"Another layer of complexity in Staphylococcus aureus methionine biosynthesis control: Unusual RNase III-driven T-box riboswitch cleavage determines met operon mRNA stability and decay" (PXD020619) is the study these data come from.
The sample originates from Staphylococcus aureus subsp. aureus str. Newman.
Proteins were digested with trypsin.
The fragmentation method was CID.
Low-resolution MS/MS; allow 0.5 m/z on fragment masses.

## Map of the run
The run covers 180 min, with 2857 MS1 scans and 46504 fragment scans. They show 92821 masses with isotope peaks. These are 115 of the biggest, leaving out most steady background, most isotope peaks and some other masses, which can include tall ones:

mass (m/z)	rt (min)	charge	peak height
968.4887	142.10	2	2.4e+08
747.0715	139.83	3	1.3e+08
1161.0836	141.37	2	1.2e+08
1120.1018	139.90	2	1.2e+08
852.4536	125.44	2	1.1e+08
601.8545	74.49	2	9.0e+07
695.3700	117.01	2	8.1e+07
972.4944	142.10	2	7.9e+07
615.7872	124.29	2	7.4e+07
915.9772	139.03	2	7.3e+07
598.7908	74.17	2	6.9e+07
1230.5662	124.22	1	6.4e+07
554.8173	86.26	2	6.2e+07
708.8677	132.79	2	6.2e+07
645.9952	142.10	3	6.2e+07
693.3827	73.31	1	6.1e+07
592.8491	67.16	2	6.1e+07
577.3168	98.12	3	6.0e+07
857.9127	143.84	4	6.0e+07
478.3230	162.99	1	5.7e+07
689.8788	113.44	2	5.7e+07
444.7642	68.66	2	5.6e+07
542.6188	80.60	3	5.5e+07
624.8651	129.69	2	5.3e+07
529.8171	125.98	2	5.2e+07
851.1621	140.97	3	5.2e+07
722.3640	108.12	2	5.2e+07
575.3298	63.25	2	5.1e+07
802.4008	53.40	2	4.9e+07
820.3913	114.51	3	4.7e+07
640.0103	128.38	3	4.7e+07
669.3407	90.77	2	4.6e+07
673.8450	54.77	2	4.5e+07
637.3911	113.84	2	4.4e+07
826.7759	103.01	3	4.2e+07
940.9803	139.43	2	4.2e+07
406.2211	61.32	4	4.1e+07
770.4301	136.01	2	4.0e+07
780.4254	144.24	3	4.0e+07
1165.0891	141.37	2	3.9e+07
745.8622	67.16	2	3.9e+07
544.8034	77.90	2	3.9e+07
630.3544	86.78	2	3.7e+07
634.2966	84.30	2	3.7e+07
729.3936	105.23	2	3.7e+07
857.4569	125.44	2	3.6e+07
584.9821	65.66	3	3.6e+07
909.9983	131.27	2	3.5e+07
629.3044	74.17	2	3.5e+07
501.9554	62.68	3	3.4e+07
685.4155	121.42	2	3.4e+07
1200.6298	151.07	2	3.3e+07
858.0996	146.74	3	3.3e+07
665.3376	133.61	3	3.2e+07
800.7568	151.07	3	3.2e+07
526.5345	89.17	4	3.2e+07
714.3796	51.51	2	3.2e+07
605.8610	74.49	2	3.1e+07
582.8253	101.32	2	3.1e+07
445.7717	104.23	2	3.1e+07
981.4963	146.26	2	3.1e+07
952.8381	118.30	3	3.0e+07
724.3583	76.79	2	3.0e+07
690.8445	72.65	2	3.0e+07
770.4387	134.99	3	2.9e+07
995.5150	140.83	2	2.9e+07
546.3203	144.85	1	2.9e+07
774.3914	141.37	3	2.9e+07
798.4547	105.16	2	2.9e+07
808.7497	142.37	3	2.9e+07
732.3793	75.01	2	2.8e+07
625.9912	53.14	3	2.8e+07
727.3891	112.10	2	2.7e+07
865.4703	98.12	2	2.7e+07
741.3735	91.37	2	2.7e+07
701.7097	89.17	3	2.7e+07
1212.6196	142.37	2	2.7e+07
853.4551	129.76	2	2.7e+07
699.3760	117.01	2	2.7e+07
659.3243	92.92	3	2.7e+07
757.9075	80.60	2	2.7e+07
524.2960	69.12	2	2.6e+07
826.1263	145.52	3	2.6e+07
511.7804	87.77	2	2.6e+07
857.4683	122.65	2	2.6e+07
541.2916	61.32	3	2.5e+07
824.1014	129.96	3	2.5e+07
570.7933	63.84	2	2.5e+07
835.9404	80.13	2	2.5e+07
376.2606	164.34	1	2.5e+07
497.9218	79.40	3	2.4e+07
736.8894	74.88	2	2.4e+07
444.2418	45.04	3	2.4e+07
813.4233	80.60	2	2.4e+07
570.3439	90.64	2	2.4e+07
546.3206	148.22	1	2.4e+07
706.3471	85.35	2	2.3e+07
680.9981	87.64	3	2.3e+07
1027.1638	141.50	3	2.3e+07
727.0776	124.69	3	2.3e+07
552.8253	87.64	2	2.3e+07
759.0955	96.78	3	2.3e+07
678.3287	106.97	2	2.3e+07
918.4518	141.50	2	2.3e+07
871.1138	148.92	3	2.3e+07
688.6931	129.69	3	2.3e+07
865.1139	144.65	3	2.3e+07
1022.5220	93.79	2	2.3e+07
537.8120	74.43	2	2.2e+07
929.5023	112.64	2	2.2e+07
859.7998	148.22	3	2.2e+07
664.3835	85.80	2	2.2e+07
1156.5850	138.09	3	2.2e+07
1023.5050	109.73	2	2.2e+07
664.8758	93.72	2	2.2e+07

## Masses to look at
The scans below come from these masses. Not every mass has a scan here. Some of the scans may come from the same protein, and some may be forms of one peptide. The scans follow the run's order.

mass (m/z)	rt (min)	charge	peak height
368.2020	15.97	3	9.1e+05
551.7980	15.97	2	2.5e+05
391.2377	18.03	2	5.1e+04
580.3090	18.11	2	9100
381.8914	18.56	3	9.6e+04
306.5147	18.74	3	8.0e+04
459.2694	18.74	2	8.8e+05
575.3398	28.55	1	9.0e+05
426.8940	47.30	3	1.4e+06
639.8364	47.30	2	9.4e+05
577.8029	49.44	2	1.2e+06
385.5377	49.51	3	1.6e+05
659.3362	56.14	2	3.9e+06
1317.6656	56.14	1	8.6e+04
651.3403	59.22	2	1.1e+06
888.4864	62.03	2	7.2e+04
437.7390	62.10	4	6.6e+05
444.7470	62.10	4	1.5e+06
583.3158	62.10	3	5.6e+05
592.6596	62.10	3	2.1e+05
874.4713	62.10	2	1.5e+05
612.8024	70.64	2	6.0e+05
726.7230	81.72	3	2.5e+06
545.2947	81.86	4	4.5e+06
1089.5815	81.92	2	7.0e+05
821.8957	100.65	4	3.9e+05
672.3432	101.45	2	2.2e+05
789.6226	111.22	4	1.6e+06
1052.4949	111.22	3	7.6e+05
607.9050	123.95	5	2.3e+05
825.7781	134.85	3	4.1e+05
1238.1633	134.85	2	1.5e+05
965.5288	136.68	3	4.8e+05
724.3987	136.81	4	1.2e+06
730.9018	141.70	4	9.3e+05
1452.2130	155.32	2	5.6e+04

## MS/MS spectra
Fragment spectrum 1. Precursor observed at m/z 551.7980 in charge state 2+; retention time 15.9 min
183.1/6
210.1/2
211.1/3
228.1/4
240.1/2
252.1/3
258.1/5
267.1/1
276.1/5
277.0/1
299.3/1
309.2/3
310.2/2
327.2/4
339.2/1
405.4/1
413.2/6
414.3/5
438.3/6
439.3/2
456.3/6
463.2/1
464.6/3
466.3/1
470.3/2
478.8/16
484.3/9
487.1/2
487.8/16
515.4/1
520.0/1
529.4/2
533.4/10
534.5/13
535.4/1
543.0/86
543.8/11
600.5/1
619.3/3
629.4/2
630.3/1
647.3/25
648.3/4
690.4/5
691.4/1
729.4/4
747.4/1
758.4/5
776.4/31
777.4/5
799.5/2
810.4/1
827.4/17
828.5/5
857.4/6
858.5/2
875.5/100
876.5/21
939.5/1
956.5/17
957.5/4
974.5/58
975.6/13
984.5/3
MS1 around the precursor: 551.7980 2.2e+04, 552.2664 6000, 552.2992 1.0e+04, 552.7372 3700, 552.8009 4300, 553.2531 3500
Peak annotations:
m/z 276.1: y2
m/z 413.2: y3
m/z 484.3: y4
m/z 647.3: y5
m/z 776.4: y6
m/z 875.5: y7
m/z 974.5: y8
m/z 487.8: y8++
m/z 228.1: b2
m/z 327.2: b3
m/z 456.3: b4
m/z 619.3: b5
m/z 690.4: b6
m/z 827.4: b7
m/z 956.5: b8
m/z 258.1: y2-H2O
m/z 758.4: y6-H2O
m/z 857.4: y7-H2O
m/z 211.1: b2-NH3
m/z 309.2: b3-H2O
m/z 478.8: b8++ or y8-H2O++
m/z 543.0: precursor-H2O++
m/z 543.8: precursor-NH3++
m/z 648.3: y5 iso1
m/z 691.4: b6 iso1
m/z 777.4: y6 iso1
m/z 828.5: b7 iso1
m/z 876.5: y7 iso1
m/z 975.6: y8 iso1
Peptide call: KVVEYAHEK - very high, 99%
Source protein: Fructose-bisphosphate aldolase (fba, P67477)

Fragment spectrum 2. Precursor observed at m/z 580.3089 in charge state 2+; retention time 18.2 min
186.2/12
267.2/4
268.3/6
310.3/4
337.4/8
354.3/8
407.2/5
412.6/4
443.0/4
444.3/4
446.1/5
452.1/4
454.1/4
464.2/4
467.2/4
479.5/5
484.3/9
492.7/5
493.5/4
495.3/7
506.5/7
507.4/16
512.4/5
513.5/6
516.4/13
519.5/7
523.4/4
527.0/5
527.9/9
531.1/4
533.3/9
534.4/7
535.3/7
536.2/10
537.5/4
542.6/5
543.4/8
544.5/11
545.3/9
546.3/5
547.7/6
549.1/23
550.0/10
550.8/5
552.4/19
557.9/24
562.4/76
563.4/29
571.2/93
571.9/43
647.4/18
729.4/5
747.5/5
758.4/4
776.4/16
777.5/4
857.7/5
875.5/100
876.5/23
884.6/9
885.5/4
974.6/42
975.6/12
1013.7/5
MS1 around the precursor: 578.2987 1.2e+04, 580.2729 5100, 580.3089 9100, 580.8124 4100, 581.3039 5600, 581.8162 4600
Against scan 1, the neutral mass is about 57.02 Da heavier. Recurring here: scan 1's y4, y5, y6, y7 and y8. Moved by the same mass: scan 1's b6 to 747.5, b7 to 884.6, b8 to 1013.7.
Peak annotations:
m/z 484.3: y4
m/z 647.4: y5
m/z 776.4: y6
m/z 875.5: y7
m/z 974.6: y8
m/z 186.2: b1
m/z 747.5: b6
m/z 884.6: b7
m/z 1013.7: b8
m/z 507.4: b8++
m/z 467.2: y4-NH3
m/z 758.4: y6-H2O
m/z 267.2: b2-H2O
m/z 268.3: b2-NH3
m/z 495.3: b4-H2O
m/z 729.4: b6-H2O
m/z 571.2: precursor-H2O++
m/z 777.5: y6 iso1
m/z 876.5: y7 iso1
m/z 885.5: b7 iso1
m/z 975.6: y8 iso1
Peptide call: [Carbamidomethyl]-KVVEYAHEK - moderate, 70%; K[Carbamidomethyl]VVEYAHEK - very low, 20%
Source protein: Fructose-bisphosphate aldolase (fba, P67477)

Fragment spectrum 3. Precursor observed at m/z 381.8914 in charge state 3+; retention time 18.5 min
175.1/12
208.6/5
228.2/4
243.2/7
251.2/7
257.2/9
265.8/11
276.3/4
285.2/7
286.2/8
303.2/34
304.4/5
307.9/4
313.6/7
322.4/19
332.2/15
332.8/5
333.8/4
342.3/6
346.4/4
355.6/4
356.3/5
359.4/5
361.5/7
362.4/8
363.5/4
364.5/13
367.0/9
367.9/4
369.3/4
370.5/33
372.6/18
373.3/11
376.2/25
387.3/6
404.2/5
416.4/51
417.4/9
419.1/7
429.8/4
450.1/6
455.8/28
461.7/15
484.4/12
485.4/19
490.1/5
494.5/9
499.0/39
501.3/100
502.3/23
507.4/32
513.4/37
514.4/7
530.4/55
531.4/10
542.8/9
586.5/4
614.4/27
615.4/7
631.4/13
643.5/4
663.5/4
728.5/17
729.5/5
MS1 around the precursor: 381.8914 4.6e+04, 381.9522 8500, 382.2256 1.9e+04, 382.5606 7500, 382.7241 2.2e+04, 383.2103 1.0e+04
Peak annotations:
m/z 175.1: y1
m/z 303.2: y2
m/z 416.4: y3
m/z 530.4: y4
m/z 265.8: y4++
m/z 643.5: y5
m/z 322.4: y5++
m/z 429.8: y7++
m/z 494.5: y8++
m/z 286.2: b2
m/z 387.3: b3
m/z 501.3: b4
m/z 251.2: b4++
m/z 614.4: b5
m/z 728.5: b6
m/z 285.2: y2-H2O
m/z 485.4: b8++ or y8-H2O++
m/z 376.2: precursor-H2O+++
m/z 417.4: y3 iso1
m/z 502.3: b4 iso1
m/z 531.4: y4 iso1
m/z 615.4: b5 iso1
m/z 729.5: b6 iso1
Peptide call: RETNLNIKR - very high, 99%
Source protein: Small ribosomal subunit protein uS13 (rpsM, A6QJ68)

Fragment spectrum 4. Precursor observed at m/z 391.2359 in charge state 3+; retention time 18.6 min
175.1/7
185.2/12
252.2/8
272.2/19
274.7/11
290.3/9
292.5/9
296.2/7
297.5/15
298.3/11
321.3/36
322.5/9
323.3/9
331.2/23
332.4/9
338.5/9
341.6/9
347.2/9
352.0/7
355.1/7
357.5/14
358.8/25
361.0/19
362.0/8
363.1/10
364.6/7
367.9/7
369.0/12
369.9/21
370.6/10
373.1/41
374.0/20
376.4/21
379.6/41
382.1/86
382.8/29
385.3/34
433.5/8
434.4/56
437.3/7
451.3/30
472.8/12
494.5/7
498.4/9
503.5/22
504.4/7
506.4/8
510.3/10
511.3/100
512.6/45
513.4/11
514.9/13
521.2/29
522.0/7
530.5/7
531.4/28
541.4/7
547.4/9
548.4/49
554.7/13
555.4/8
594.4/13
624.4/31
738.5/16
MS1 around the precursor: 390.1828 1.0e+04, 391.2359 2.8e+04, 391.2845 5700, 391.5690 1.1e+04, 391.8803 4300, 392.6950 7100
Peak annotations:
m/z 185.2: y1
m/z 321.3: y2
m/z 434.4: y3
m/z 548.4: y4
m/z 274.7: y4++
m/z 503.5: y8++
m/z 296.2: b2
m/z 511.3: b4
m/z 624.4: b5
m/z 738.5: b6
m/z 369.9: b6++
m/z 531.4: y4-NH3
m/z 385.3: precursor-H2O+++
Peptide call: R[Label:13C(6)15N(4)]ETNLNIK[Label:13C(6)15N(2)]R[Label:13C(6)15N(4)] - very high, 99%
Source protein: Small ribosomal subunit protein uS13 (rpsM, A6QJ68)

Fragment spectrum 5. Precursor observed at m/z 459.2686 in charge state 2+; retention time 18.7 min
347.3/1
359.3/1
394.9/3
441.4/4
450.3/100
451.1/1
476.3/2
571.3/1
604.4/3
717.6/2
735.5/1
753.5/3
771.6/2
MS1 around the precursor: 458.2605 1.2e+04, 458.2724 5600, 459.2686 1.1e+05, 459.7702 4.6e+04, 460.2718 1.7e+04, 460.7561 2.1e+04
Peak annotations:
m/z 347.3: y3
m/z 476.3: y4
m/z 604.4: y5
m/z 717.6: y6
m/z 394.9: y7++
m/z 571.3: b5
m/z 753.5: b7-H2O
m/z 450.3: precursor-H2O++
Peptide call: EAIKETVK - very high, 99%
Source protein: Fructose-bisphosphate aldolase (fba, P67477)

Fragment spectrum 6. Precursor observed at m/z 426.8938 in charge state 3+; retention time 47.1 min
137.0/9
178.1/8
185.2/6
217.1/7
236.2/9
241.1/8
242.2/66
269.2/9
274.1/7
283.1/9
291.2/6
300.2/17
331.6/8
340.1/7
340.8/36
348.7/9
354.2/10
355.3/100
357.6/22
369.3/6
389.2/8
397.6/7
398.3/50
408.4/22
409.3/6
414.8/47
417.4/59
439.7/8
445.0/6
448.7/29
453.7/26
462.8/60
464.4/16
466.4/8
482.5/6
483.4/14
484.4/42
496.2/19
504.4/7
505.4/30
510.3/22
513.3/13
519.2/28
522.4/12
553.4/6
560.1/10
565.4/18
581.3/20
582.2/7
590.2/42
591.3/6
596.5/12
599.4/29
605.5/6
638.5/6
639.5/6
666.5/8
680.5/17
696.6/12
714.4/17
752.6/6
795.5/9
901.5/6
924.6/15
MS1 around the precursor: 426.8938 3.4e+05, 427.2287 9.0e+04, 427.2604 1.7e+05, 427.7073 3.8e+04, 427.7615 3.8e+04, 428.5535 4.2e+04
Peak annotations:
m/z 185.2: y1
m/z 242.2: y2
m/z 355.3: y3
m/z 178.1: y3++
m/z 484.4: y4
m/z 599.4: y5
m/z 300.2: y5++
m/z 714.4: y6
m/z 357.6: y6++
m/z 408.4: y7++
m/z 522.4: y9++
m/z 590.2: y10++
m/z 236.2: b2
m/z 464.4: b4
m/z 565.4: b5
m/z 283.1: b5++
m/z 680.5: b6
m/z 340.8: b6++
m/z 795.5: b7
m/z 398.3: b7++
m/z 924.6: b8
m/z 462.8: b8++
m/z 466.4: y4-H2O
m/z 291.2: y5-H2O++
m/z 510.3: b9-H2O++
Peptide call: VK[Label:13C(6)15N(2)]DLTDDELGR[Label:13C(6)15N(4)] - very high, 99%
Source protein: Small ribosomal subunit protein uS13 (rpsM, A6QJ68)

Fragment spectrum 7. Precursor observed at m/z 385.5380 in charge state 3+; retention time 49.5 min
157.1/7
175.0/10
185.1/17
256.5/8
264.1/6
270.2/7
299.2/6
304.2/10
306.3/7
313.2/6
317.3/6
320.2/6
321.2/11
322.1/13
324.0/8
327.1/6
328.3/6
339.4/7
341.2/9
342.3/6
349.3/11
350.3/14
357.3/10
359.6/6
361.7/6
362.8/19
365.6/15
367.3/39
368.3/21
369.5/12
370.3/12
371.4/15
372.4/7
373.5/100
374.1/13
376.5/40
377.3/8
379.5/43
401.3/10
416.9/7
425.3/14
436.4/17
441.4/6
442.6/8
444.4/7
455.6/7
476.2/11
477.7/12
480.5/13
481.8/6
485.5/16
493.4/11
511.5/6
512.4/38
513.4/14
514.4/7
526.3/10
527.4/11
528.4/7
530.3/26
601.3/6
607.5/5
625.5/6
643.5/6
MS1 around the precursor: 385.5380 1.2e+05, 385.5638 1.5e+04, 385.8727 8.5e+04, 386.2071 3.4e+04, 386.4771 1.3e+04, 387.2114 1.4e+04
Peak annotations:
m/z 175.0: y1
m/z 425.3: y3
m/z 512.4: y4
m/z 270.2: b2
m/z 401.3: b3
m/z 530.3: b4
m/z 643.5: b5
m/z 322.1: b5++
m/z 321.2: y2-NH3
m/z 373.5: a3
m/z 379.5: precursor-H2O+++
m/z 513.4: y4 iso1
Peptide call: RLMEISSYR - very high, 98%
Source protein: Small ribosomal subunit protein uS13 (rpsM, A6QJ68)

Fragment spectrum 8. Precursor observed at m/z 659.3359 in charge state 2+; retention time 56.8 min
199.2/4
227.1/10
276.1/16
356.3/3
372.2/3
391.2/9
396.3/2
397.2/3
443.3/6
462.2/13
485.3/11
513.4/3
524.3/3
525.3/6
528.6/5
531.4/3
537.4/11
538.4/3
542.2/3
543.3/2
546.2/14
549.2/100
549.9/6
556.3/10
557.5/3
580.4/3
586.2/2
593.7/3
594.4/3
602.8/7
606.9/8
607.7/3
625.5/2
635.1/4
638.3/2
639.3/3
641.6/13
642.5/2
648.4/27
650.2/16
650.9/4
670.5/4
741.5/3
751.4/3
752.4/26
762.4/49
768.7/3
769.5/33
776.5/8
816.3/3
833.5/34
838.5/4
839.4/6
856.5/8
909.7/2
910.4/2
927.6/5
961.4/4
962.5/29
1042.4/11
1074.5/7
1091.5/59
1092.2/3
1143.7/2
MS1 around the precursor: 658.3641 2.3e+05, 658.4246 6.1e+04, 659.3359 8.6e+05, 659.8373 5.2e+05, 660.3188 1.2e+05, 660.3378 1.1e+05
Peak annotations:
m/z 276.1: y2
m/z 391.2: y3
m/z 462.2: y4
m/z 549.2: y5
m/z 648.4: y6
m/z 762.4: y7
m/z 833.5: y8
m/z 962.5: y9
m/z 1091.5: y10
m/z 546.2: y10++
m/z 602.8: y11++
m/z 227.1: b2
m/z 356.3: b3
m/z 485.3: b4
m/z 556.3: b5
m/z 670.5: b6
m/z 769.5: b7
m/z 856.5: b8
m/z 927.6: b9
m/z 1042.4: b10
m/z 1143.7: b11
m/z 531.4: y5-H2O
m/z 816.3: y8-NH3
m/z 1074.5: y10-NH3
m/z 537.4: y10-H2O++
m/z 751.4: b7-H2O
m/z 752.4: b7-NH3
m/z 838.5: b8-H2O
m/z 839.4: b8-NH3
m/z 910.4: b9-NH3
m/z 199.2: a2
m/z 741.5: a7
m/z 650.2: precursor-H2O++
Peptide call: ILEEANVSADTR - very high, 99%
Source protein: Small ribosomal subunit protein uS13 (rpsM, A6QJ68)

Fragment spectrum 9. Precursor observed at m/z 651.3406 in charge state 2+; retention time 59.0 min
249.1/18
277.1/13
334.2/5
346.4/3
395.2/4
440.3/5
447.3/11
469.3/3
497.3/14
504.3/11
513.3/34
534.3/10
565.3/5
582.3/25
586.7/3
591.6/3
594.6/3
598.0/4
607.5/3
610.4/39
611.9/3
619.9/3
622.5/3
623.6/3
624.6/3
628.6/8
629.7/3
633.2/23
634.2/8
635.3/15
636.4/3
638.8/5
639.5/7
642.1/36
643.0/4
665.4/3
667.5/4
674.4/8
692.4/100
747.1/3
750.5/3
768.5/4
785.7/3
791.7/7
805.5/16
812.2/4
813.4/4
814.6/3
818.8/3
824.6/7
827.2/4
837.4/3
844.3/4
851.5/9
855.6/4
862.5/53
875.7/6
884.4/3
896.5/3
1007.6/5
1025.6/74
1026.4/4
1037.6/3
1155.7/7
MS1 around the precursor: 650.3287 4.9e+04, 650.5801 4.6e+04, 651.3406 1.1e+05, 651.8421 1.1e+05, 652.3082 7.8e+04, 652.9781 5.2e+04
Peak annotations:
m/z 346.4: y3
m/z 447.3: y4
m/z 534.3: y5
m/z 635.3: y6
m/z 692.4: y7
m/z 805.5: y8
m/z 862.5: y9
m/z 1025.6: y10
m/z 513.3: y10++
m/z 277.1: b2
m/z 440.3: b3
m/z 497.3: b4
m/z 610.4: b5
m/z 667.5: b6
m/z 768.5: b7
m/z 855.6: b8
m/z 1155.7: b11
m/z 674.4: y7-H2O
m/z 1007.6: y10-H2O
m/z 504.3: y10-H2O++
m/z 750.5: b7-H2O
m/z 837.4: b8-H2O
m/z 249.1: a2
m/z 469.3: a4
m/z 582.3: a5
m/z 642.1: precursor-H2O++
m/z 636.4: y6 iso1
m/z 1026.4: y10 iso1
Peptide call: YIYGIGTSTAQK - very high, 99%
Source protein: Small ribosomal subunit protein uS13 (rpsM, A6QJ68)

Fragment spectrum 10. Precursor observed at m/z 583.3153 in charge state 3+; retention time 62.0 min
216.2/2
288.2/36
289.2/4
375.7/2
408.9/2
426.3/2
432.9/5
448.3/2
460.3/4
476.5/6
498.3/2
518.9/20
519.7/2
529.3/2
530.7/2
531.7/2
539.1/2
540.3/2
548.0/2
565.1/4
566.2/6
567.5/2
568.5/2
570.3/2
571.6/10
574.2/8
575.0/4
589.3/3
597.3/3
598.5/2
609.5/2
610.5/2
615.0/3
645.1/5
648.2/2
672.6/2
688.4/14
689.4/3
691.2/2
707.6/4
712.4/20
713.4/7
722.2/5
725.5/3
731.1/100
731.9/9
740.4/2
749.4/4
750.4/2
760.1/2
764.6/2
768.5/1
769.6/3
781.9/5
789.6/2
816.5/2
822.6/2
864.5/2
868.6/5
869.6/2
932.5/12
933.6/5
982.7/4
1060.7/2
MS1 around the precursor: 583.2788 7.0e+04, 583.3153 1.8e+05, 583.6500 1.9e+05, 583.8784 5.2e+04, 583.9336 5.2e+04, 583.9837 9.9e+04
Peak annotations:
m/z 288.2: y2
m/z 460.3: y4
m/z 589.3: y5
m/z 688.4: y6
m/z 816.5: y7
m/z 408.9: y7++
m/z 518.9: y9++
m/z 597.3: b5
m/z 712.4: b6
m/z 769.6: b7
m/z 932.5: b8
m/z 645.1: b11++
m/z 731.1: b13++
m/z 571.6: b10-H2O++
m/z 598.5: b5 iso1
m/z 689.4: y6 iso1
m/z 713.4: b6 iso1
m/z 933.6: b8 iso1
Peptide call: IREVVDGYKVEGDLR - very high, 99%
Source protein: Small ribosomal subunit protein uS13 (rpsM, A6QJ68)

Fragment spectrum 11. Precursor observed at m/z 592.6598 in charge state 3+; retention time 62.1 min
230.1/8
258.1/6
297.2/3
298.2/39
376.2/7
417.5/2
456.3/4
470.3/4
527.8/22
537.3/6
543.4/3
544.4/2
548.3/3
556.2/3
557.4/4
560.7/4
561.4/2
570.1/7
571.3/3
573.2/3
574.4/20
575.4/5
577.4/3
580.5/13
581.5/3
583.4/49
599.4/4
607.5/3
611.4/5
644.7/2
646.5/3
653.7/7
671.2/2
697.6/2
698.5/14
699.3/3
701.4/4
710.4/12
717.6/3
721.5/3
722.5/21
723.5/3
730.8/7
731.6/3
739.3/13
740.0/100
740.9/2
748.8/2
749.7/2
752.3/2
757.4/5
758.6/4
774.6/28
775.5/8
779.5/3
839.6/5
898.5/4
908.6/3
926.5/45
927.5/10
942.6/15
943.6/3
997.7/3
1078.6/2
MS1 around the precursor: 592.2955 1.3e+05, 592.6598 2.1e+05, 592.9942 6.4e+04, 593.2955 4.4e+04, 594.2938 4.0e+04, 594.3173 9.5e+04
Peak annotations:
m/z 298.2: y2
m/z 470.3: y4
m/z 599.4: y5
m/z 698.5: y6
m/z 997.7: y8
m/z 527.8: y9++
m/z 607.5: b5
m/z 722.5: b6
m/z 779.5: b7
m/z 942.6: b8
m/z 1078.6: b9
m/z 740.0: b13++
m/z 580.5: b10-H2O++
m/z 699.3: y6 iso1
m/z 723.5: b6 iso1
m/z 943.6: b8 iso1
Peptide call: IR[Label:13C(6)15N(4)]EVVDGYK[Label:13C(6)15N(2)]VEGDLR[Label:13C(6)15N(4)] - very high, 99%
Source protein: Small ribosomal subunit protein uS13 (rpsM, A6QJ68)

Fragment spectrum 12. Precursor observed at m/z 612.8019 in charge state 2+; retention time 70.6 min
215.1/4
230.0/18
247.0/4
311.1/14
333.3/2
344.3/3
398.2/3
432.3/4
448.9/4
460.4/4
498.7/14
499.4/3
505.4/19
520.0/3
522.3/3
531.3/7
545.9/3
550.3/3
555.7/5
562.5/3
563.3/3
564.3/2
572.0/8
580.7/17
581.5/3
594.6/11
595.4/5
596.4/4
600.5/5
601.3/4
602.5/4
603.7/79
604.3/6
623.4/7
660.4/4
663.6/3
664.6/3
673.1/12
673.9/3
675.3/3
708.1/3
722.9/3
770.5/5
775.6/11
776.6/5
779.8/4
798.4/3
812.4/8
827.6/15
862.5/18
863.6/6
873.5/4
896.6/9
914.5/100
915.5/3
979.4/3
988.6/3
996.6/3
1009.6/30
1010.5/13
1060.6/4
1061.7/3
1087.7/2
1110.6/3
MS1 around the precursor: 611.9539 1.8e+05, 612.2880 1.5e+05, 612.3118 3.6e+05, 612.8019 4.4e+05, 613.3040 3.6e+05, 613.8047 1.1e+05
Peak annotations:
m/z 460.4: y4
m/z 623.4: y5
m/z 770.5: y6
m/z 827.6: y7
m/z 914.5: y8
m/z 531.3: y9++
m/z 311.1: b2
m/z 398.2: b3
m/z 979.4: b8
m/z 896.6: y8-H2O
m/z 603.7: precursor-H2O++
m/z 915.5: y8 iso1
Peptide call: YM[Oxidation]SGFYTIVK - very high, 99%
Source protein: Fructose-bisphosphate aldolase (fba, P67477)

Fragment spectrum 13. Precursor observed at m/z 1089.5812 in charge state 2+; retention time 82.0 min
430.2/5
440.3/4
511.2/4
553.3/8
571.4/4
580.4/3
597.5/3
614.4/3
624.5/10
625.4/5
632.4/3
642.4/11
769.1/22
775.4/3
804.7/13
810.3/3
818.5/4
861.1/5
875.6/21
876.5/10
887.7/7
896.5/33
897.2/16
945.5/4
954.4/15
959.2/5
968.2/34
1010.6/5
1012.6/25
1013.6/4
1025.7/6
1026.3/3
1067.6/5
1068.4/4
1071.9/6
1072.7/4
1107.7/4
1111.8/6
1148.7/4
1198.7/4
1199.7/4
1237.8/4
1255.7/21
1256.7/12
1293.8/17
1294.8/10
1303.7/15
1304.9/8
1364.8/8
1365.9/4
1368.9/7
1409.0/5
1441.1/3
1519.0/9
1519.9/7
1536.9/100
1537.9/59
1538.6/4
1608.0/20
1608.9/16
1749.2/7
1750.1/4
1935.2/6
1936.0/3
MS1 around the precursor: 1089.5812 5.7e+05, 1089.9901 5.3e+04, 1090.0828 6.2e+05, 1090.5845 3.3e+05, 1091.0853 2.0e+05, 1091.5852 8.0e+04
Peak annotations:
m/z 818.5: y7
m/z 875.6: y8
m/z 1012.6: y9
m/z 1111.8: y10
m/z 1198.7: y11
m/z 1255.7: y12
m/z 1368.9: y13
m/z 1536.9: y15
m/z 769.1: y15++
m/z 1608.0: y16
m/z 804.7: y16++
m/z 861.1: y17++
m/z 896.5: y18++
m/z 954.4: y19++
m/z 1010.6: y20++
m/z 571.4: b6
m/z 642.4: b7
m/z 810.3: b9
m/z 1067.6: b12
m/z 1303.7: b14
m/z 1935.2: b20
m/z 968.2: b20++
m/z 1237.8: y12-H2O
m/z 1519.0: y15-H2O
m/z 440.3: b5-H2O
m/z 553.3: b6-H2O
m/z 624.5: b7-H2O
m/z 1148.7: b13-H2O
m/z 614.4: a7
m/z 876.5: y8 iso1
m/z 1013.6: y9 iso1
m/z 1199.7: y11 iso1
m/z 1256.7: y12 iso1
m/z 1304.9: b14 iso1
m/z 1537.9: y15 iso1
m/z 1608.9: y16 iso1
m/z 1936.0: b20 iso1
Peptide call: TGIDALAPALGSVHGPYKGEPK - very high, 99%
Source protein: Fructose-bisphosphate aldolase (fba, P67477)

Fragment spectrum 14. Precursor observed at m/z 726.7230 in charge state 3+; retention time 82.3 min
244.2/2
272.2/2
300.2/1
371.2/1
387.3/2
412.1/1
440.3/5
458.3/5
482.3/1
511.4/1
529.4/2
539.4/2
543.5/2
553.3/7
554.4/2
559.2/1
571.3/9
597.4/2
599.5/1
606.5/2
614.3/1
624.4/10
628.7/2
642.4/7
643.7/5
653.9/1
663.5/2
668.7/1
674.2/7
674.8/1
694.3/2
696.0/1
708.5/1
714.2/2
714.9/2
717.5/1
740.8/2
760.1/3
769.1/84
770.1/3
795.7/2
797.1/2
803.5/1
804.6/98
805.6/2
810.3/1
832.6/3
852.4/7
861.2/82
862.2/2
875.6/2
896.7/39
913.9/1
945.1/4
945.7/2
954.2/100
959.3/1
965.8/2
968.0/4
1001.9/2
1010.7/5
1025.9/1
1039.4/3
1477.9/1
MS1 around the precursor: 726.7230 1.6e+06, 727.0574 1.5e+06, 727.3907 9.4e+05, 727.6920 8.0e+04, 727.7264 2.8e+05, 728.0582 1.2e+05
The same neutral mass as scan 13, in a different charge state and at about the same time. Shared peaks include that scan's b20++, y8, y15++, y16++, y17++, y18++, y19++ and y20++.
Peak annotations:
m/z 875.6: y8
m/z 628.7: y12++
m/z 769.1: y15++
m/z 804.6: y16++
m/z 861.2: y17++
m/z 896.7: y18++
m/z 954.2: y19++
m/z 1010.7: y20++
m/z 674.2: y20+++
m/z 1039.4: y21++
m/z 387.3: b4
m/z 458.3: b5
m/z 571.3: b6
m/z 642.4: b7
m/z 968.0: b20++
m/z 760.1: y15-H2O++
m/z 795.7: y16-H2O++
m/z 945.1: y19-H2O++
m/z 440.3: b5-H2O
m/z 553.3: b6-H2O
m/z 624.4: b7-H2O
m/z 543.5: a6
m/z 554.4: b6-H2O iso1
Peptide call: TGIDALAPALGSVHGPYKGEPK - very high, 99%
Source protein: Fructose-bisphosphate aldolase (fba, P67477)

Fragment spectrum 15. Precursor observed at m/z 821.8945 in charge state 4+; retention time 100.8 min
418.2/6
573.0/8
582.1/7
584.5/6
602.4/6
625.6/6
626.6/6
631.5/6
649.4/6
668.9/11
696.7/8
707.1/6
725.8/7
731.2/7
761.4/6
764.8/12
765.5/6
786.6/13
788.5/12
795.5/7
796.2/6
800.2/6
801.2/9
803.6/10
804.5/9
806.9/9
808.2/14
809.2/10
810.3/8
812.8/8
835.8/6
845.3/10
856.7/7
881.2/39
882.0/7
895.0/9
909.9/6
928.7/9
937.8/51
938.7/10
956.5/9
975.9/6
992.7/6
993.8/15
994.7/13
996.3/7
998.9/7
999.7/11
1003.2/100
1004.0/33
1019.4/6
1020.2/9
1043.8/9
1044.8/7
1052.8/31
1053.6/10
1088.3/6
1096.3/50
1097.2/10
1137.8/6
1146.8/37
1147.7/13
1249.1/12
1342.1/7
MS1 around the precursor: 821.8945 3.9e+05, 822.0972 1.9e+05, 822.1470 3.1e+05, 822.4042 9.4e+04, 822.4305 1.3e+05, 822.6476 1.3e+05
Peak annotations:
m/z 761.4: y7
m/z 1019.4: y9
m/z 881.2: y16++
m/z 937.8: y17++
m/z 1003.2: y18++
m/z 1052.8: y19++
m/z 1096.3: y20++
m/z 1146.8: y21++
m/z 764.8: y21+++
m/z 1249.1: y23++
m/z 895.0: y25+++
m/z 418.2: b3
m/z 602.4: b5
m/z 845.3: b8
Peptide call: C[Carbamidomethyl]KEAIDAGFTSVMIDASHSPFEENVATTKK with an M+1 precursor - very low, 30%; C[Carbamidomethyl]KEAIDAGFTSVMIDASHSPFEEN[Deamidated]VATTKK - very low, 15%
Source protein: Fructose-bisphosphate aldolase (fba, P67477), if the peptide is right

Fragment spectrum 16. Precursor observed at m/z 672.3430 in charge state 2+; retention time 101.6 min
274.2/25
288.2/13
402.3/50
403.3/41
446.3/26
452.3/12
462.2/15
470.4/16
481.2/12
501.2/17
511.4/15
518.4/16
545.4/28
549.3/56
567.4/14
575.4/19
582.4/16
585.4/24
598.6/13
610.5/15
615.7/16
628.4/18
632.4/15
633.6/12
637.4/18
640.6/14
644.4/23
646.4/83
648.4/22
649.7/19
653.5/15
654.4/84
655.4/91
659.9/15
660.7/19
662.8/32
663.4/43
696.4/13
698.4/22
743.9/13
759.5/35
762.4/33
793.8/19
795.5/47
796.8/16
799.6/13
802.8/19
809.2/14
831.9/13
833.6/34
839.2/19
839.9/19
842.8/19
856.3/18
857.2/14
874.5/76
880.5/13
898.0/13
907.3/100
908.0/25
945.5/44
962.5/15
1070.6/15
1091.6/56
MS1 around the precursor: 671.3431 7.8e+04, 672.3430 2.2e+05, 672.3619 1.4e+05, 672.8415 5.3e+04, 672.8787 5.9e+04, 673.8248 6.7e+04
Against scan 8, this peptide measures about 26.01 Da heavier. Shared peaks include scan 8's y4, y5, y6, y7, y8, y9 and y10. Moved by the same mass: scan 8's b4 to 511.4, b5 to 582.4, b6 to 696.4, b7 to 795.5.
Peak annotations:
m/z 462.2: y4
m/z 549.3: y5
m/z 648.4: y6
m/z 762.4: y7
m/z 833.6: y8
m/z 962.5: y9
m/z 1091.6: y10
m/z 511.4: b4
m/z 582.4: b5
m/z 696.4: b6
m/z 795.5: b7
m/z 663.4: precursor-H2O++
Peptide call: [Delta:H(2)C(2)]-ILEEANVSADTR - moderate, 75%
Source protein: Small ribosomal subunit protein uS13 (rpsM, A6QJ68), if the peptide is right

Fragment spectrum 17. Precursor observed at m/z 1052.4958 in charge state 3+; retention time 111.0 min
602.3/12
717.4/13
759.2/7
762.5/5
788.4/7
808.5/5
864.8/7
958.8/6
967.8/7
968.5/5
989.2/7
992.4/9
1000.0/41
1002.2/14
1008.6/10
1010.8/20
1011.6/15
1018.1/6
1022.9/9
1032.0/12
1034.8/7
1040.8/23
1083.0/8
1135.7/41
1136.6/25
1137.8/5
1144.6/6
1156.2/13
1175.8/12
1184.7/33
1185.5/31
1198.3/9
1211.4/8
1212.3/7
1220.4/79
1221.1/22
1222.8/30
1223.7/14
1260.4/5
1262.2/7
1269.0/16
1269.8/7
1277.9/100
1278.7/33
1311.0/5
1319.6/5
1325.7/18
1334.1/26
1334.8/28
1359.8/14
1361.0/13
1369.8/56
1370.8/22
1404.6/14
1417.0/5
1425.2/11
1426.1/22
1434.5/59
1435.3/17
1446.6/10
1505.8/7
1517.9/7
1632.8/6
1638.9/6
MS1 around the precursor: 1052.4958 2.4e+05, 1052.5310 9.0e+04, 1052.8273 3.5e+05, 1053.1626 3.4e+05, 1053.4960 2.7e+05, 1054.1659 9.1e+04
Peak annotations:
m/z 1135.7: y10
m/z 1222.8: y11
m/z 1359.8: y12
m/z 1517.9: y14
m/z 1632.8: y15
m/z 1032.0: y19++
m/z 1083.0: y20++
m/z 1156.2: y21++
m/z 1184.7: y22++
m/z 1220.4: y23++
m/z 1277.9: y24++
m/z 1334.1: y25++
m/z 1369.8: y26++
m/z 1434.5: y27++
m/z 602.3: b5
m/z 717.4: b6
m/z 788.4: b7
m/z 992.4: b9
m/z 1638.9: b15
m/z 967.8: b18++
m/z 1262.2: b23++
m/z 1404.6: b26++
m/z 1175.8: y22-H2O++
m/z 1211.4: y23-H2O++
m/z 958.8: b18-H2O++
m/z 1002.2: b19-H2O++
m/z 1446.6: y13 or b27-NH3++
m/z 1136.6: y10 iso1
m/z 1223.7: y11 iso1
m/z 1361.0: y12 iso1
Peptide call: C[Carbamidomethyl]KEAIDAGFTSVMIDASHSPFEENVATTK - very high, 99%
Source protein: Fructose-bisphosphate aldolase (fba, P67477)

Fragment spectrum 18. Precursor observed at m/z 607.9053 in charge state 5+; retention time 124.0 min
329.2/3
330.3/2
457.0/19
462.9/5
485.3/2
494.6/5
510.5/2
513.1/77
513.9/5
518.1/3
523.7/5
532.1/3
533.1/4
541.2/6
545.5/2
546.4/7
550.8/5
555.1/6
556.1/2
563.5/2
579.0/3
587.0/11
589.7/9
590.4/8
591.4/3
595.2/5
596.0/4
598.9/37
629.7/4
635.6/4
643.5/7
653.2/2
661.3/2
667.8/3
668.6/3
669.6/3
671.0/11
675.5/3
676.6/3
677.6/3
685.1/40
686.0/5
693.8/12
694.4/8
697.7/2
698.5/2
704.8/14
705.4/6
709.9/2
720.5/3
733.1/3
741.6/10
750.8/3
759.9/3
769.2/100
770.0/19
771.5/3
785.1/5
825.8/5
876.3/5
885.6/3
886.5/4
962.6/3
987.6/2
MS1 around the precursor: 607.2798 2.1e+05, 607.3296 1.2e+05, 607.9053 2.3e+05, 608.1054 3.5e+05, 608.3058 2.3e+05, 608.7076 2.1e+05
Peak annotations:
m/z 671.0: y12++
m/z 769.2: y14++
m/z 513.1: y14+++
m/z 546.4: b5
m/z 587.0: b10++
m/z 693.8: b12++
m/z 741.6: b13-H2O++
m/z 704.8: b19-H2O+++
Peptide call: M[Oxidation]VEGLM[Oxidation]HDLNITIPVAIHLDHGSSFEK - moderate, 80%; M[Oxidation]VEGLMH[Oxidation]DLNITIPVAIHLDHGSSFEK - very low, 5%
Source protein: Fructose-bisphosphate aldolase (fba, P67477)

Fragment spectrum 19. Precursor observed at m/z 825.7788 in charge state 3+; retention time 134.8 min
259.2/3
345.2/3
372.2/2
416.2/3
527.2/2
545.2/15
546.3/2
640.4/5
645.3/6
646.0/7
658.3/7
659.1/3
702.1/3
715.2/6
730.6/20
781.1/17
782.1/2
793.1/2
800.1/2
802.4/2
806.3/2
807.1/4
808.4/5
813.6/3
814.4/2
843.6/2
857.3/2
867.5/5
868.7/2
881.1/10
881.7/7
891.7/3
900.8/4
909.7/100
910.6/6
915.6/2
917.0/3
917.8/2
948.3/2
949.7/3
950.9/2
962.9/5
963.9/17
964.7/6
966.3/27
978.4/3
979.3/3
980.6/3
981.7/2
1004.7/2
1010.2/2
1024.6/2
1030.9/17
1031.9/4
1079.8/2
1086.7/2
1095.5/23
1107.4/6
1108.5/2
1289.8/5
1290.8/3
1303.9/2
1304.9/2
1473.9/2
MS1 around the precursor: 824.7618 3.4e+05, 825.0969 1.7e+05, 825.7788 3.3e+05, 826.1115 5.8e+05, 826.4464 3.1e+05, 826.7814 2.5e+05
Peak annotations:
m/z 345.2: y3
m/z 867.5: y9
m/z 980.6: y10
m/z 1289.8: y13
m/z 702.1: y14++
m/z 781.1: y16++
m/z 881.1: y18++
m/z 909.7: y19++
m/z 966.3: y20++
m/z 1030.9: y21++
m/z 1095.5: y22++
m/z 416.2: b3
m/z 545.2: b4
m/z 658.3: b5
m/z 527.2: b4-H2O
m/z 640.4: b5-H2O
m/z 259.2: a2
m/z 730.6: y15++ or y22+++
m/z 546.3: b4 iso1
m/z 659.1: b5 iso1
m/z 868.7: y9 iso1
m/z 981.7: y10 iso1
m/z 1290.8: y13 iso1
Peptide call: [Delta:H(2)C(2)]-EMEEIGLSTGLPLVLHGGTGIPTK - high, 85%
Source protein: Fructose-bisphosphate aldolase (fba, P67477)

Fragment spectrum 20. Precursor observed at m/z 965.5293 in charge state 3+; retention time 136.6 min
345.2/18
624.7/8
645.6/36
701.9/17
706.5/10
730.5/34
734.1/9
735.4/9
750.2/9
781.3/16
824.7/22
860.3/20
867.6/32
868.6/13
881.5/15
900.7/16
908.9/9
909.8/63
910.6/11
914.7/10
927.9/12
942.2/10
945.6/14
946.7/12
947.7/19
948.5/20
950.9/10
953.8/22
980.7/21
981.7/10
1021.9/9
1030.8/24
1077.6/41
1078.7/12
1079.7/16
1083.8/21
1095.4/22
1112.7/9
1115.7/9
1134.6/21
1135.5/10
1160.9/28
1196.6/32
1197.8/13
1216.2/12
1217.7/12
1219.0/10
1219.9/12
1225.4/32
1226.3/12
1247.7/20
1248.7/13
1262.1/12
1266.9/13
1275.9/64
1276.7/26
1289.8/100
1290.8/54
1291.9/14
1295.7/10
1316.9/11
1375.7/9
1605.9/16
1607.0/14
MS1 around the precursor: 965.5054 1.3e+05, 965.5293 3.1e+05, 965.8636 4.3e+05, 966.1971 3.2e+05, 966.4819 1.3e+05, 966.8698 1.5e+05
Against scan 19, this peptide measures about 419.25 Da heavier. Shared peaks include that scan's y10, y13, y14++, y16++, y18++, y19++, y21++ and y22++. Moved by the same mass: scan 19's b5 to 1077.6 (b9 here).
Peak annotations:
m/z 345.2: y3
m/z 730.5: y8
m/z 867.6: y9
m/z 980.7: y10
m/z 1079.7: y11
m/z 1289.8: y13
m/z 645.6: y13++
m/z 701.9: y14++
m/z 781.3: y16++
m/z 824.7: y17++
m/z 881.5: y18++
m/z 909.8: y19++
m/z 1030.8: y21++
m/z 1095.4: y22++
m/z 1160.9: y23++
m/z 1225.4: y24++
m/z 927.9: y27+++
m/z 706.5: b6
m/z 1077.6: b9
m/z 1134.6: b10
m/z 1247.7: b11
m/z 1605.9: b15
m/z 1275.9: b25++
m/z 900.7: y19-H2O++
m/z 1216.2: y24-H2O++
m/z 1266.9: b25-H2O++
m/z 908.9: b17++ or y26+++
m/z 868.6: y9 iso1
m/z 981.7: y10 iso1
m/z 1078.7: b9 iso1
m/z 1135.5: b10 iso1
m/z 1248.7: b11 iso1
m/z 1290.8: y13 iso1
m/z 1607.0: b15 iso1
Peptide call: LGFKEMEEIGLSTGLPLVLHGGTGIPTK - very high, 99%
Source protein: Fructose-bisphosphate aldolase (fba, P67477)

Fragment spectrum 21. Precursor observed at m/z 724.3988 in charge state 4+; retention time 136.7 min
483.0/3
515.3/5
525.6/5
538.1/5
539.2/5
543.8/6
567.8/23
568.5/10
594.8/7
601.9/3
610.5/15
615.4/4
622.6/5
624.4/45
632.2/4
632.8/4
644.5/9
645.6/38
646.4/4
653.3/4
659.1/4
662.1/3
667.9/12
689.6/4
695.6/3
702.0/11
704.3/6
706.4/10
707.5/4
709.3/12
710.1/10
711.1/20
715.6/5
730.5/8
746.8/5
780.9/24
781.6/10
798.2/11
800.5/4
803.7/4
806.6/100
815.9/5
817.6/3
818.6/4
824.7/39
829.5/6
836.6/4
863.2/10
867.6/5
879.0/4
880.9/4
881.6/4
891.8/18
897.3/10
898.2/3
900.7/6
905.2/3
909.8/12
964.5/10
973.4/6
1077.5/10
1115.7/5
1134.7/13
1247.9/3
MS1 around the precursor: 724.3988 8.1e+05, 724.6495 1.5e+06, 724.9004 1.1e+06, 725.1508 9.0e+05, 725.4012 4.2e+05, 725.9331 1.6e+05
Same neutral mass as scan 20, in a different charge state and at about the same time. The peaks in common include scan 20's b10, y8, y9, y13++, y14++, y16++, y17++ and y19++.
Peak annotations:
m/z 730.5: y8
m/z 867.6: y9
m/z 645.6: y13++
m/z 702.0: y14++
m/z 780.9: y16++
m/z 824.7: y17++
m/z 909.8: y19++
m/z 644.5: y20+++
m/z 706.4: b6
m/z 964.5: b8
m/z 1077.5: b9
m/z 1134.7: b10
m/z 567.8: b10++
m/z 624.4: b11++
m/z 667.9: b12++
m/z 707.5: b6 iso1
Peptide call: LGFKEMEEIGLSTGLPLVLHGGTGIPTK - high, 90%
Source protein: Fructose-bisphosphate aldolase (fba, P67477)

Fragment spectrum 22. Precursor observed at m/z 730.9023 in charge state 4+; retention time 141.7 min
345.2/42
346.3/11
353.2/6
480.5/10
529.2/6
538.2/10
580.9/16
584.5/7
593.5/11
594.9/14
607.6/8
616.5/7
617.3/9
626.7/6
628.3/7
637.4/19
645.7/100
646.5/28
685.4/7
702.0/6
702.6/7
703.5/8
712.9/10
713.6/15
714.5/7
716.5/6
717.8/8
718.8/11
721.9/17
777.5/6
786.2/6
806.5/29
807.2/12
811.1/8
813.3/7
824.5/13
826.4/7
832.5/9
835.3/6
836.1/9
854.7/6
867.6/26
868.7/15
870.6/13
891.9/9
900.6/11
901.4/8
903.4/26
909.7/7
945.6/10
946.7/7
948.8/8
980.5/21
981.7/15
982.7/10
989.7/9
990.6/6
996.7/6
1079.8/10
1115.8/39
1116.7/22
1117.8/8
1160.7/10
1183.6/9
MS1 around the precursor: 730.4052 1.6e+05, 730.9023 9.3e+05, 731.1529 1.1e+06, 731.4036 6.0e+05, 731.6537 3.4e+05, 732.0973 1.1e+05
Peak annotations: none made
Peptide call: unknown

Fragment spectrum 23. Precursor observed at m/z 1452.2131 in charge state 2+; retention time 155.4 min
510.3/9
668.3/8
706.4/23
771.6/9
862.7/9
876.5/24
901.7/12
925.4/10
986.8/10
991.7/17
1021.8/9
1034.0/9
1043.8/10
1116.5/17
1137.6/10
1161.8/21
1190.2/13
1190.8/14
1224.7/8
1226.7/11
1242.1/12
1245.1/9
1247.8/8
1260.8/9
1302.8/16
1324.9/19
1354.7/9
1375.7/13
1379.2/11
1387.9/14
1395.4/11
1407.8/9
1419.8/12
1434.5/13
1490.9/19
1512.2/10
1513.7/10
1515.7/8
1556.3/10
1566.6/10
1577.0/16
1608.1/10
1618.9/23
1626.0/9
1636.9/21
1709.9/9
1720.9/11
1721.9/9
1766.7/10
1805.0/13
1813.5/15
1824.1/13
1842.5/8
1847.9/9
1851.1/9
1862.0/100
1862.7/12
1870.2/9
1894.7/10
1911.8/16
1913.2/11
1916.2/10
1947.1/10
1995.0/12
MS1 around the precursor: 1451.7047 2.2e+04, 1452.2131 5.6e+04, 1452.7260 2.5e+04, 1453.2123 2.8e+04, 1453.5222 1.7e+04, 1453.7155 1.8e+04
Peak annotations:
m/z 706.4: y6
m/z 876.5: y8
m/z 991.7: y9
m/z 1161.8: y11
m/z 1260.8: y12
m/z 1375.7: y13
m/z 1490.9: y14
m/z 1805.0: y17
m/z 1862.0: y18
m/z 1913.2: b20
m/z 925.4: b10-H2O
m/z 1824.1: b19-H2O
Peptide call: GVSVEAELGTVGGQEDDVVADGIIYADPK - high, 90%
Source protein: Fructose-bisphosphate aldolase (fba, P67477)

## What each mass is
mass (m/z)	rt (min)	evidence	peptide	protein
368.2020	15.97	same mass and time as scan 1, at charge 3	KVVEYAHEK	fba
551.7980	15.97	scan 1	KVVEYAHEK	fba
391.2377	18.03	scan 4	R[Label:13C(6)15N(4)]ETNLNIK[Label:13C(6)15N(2)]R[Label:13C(6)15N(4)]	rpsM
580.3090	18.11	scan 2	[Carbamidomethyl]-KVVEYAHEK (site uncertain)	fba
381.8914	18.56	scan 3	RETNLNIKR	rpsM
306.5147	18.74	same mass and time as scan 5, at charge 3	EAIKETVK	fba
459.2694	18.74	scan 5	EAIKETVK	fba
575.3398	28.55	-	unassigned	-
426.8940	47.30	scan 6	VK[Label:13C(6)15N(2)]DLTDDELGR[Label:13C(6)15N(4)]	rpsM
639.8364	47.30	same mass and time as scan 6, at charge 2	VK[Label:13C(6)15N(2)]DLTDDELGR[Label:13C(6)15N(4)]	rpsM
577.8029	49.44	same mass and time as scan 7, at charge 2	RLMEISSYR	rpsM
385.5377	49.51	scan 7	RLMEISSYR	rpsM
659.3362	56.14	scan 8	ILEEANVSADTR	rpsM
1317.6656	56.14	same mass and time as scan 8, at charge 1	ILEEANVSADTR	rpsM
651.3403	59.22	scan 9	YIYGIGTSTAQK	rpsM
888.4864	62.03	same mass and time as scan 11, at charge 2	IR[Label:13C(6)15N(4)]EVVDGYK[Label:13C(6)15N(2)]VEGDLR[Label:13C(6)15N(4)]	rpsM
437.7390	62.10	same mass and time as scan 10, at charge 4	IREVVDGYKVEGDLR	rpsM
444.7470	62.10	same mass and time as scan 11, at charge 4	IR[Label:13C(6)15N(4)]EVVDGYK[Label:13C(6)15N(2)]VEGDLR[Label:13C(6)15N(4)]	rpsM
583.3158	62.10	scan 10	IREVVDGYKVEGDLR	rpsM
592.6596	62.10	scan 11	IR[Label:13C(6)15N(4)]EVVDGYK[Label:13C(6)15N(2)]VEGDLR[Label:13C(6)15N(4)]	rpsM
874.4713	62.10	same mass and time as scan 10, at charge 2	IREVVDGYKVEGDLR	rpsM
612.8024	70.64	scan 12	YM[Oxidation]SGFYTIVK	fba
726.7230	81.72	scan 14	TGIDALAPALGSVHGPYKGEPK	fba
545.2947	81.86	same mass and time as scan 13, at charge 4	TGIDALAPALGSVHGPYKGEPK	fba
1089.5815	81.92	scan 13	TGIDALAPALGSVHGPYKGEPK	fba
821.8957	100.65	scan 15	C[Carbamidomethyl]KEAIDAGFTSVMIDASHSPFEENVATTKK with an M+1 precursor (only a guess)	fba, if the peptide is right
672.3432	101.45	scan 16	[Delta:H(2)C(2)]-ILEEANVSADTR (uncertain)	rpsM, if the peptide is right
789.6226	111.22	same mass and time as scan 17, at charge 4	C[Carbamidomethyl]KEAIDAGFTSVMIDASHSPFEENVATTK	fba
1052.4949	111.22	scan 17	C[Carbamidomethyl]KEAIDAGFTSVMIDASHSPFEENVATTK	fba
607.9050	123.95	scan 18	M[Oxidation]VEGLM[Oxidation]HDLNITIPVAIHLDHGSSFEK (site uncertain)	fba
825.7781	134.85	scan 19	[Delta:H(2)C(2)]-EMEEIGLSTGLPLVLHGGTGIPTK	fba
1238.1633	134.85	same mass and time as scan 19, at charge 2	[Delta:H(2)C(2)]-EMEEIGLSTGLPLVLHGGTGIPTK	fba
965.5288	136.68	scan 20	LGFKEMEEIGLSTGLPLVLHGGTGIPTK	fba
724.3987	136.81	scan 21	LGFKEMEEIGLSTGLPLVLHGGTGIPTK	fba
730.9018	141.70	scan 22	unassigned	-
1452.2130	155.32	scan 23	GVSVEAELGTVGGQEDDVVADGIIYADPK	fba

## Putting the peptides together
- Scans 1, 2, 5, 12, 13, 14, 17, 18, 19, 20, 21 and 23: 9 peptides of Fructose-bisphosphate aldolase (fba, P67477). These scans cover residues 56-159, 168-217 and 266-273 of its 286 residues. Scan 15 may belong here too.
- Scans 3, 4, 6, 7, 8, 9, 10 and 11: 6 peptides of Small ribosomal subunit protein uS13 (rpsM, A6QJ68). These scans cover residues 21-87 of its 121 residues. Scan 16 may belong here too.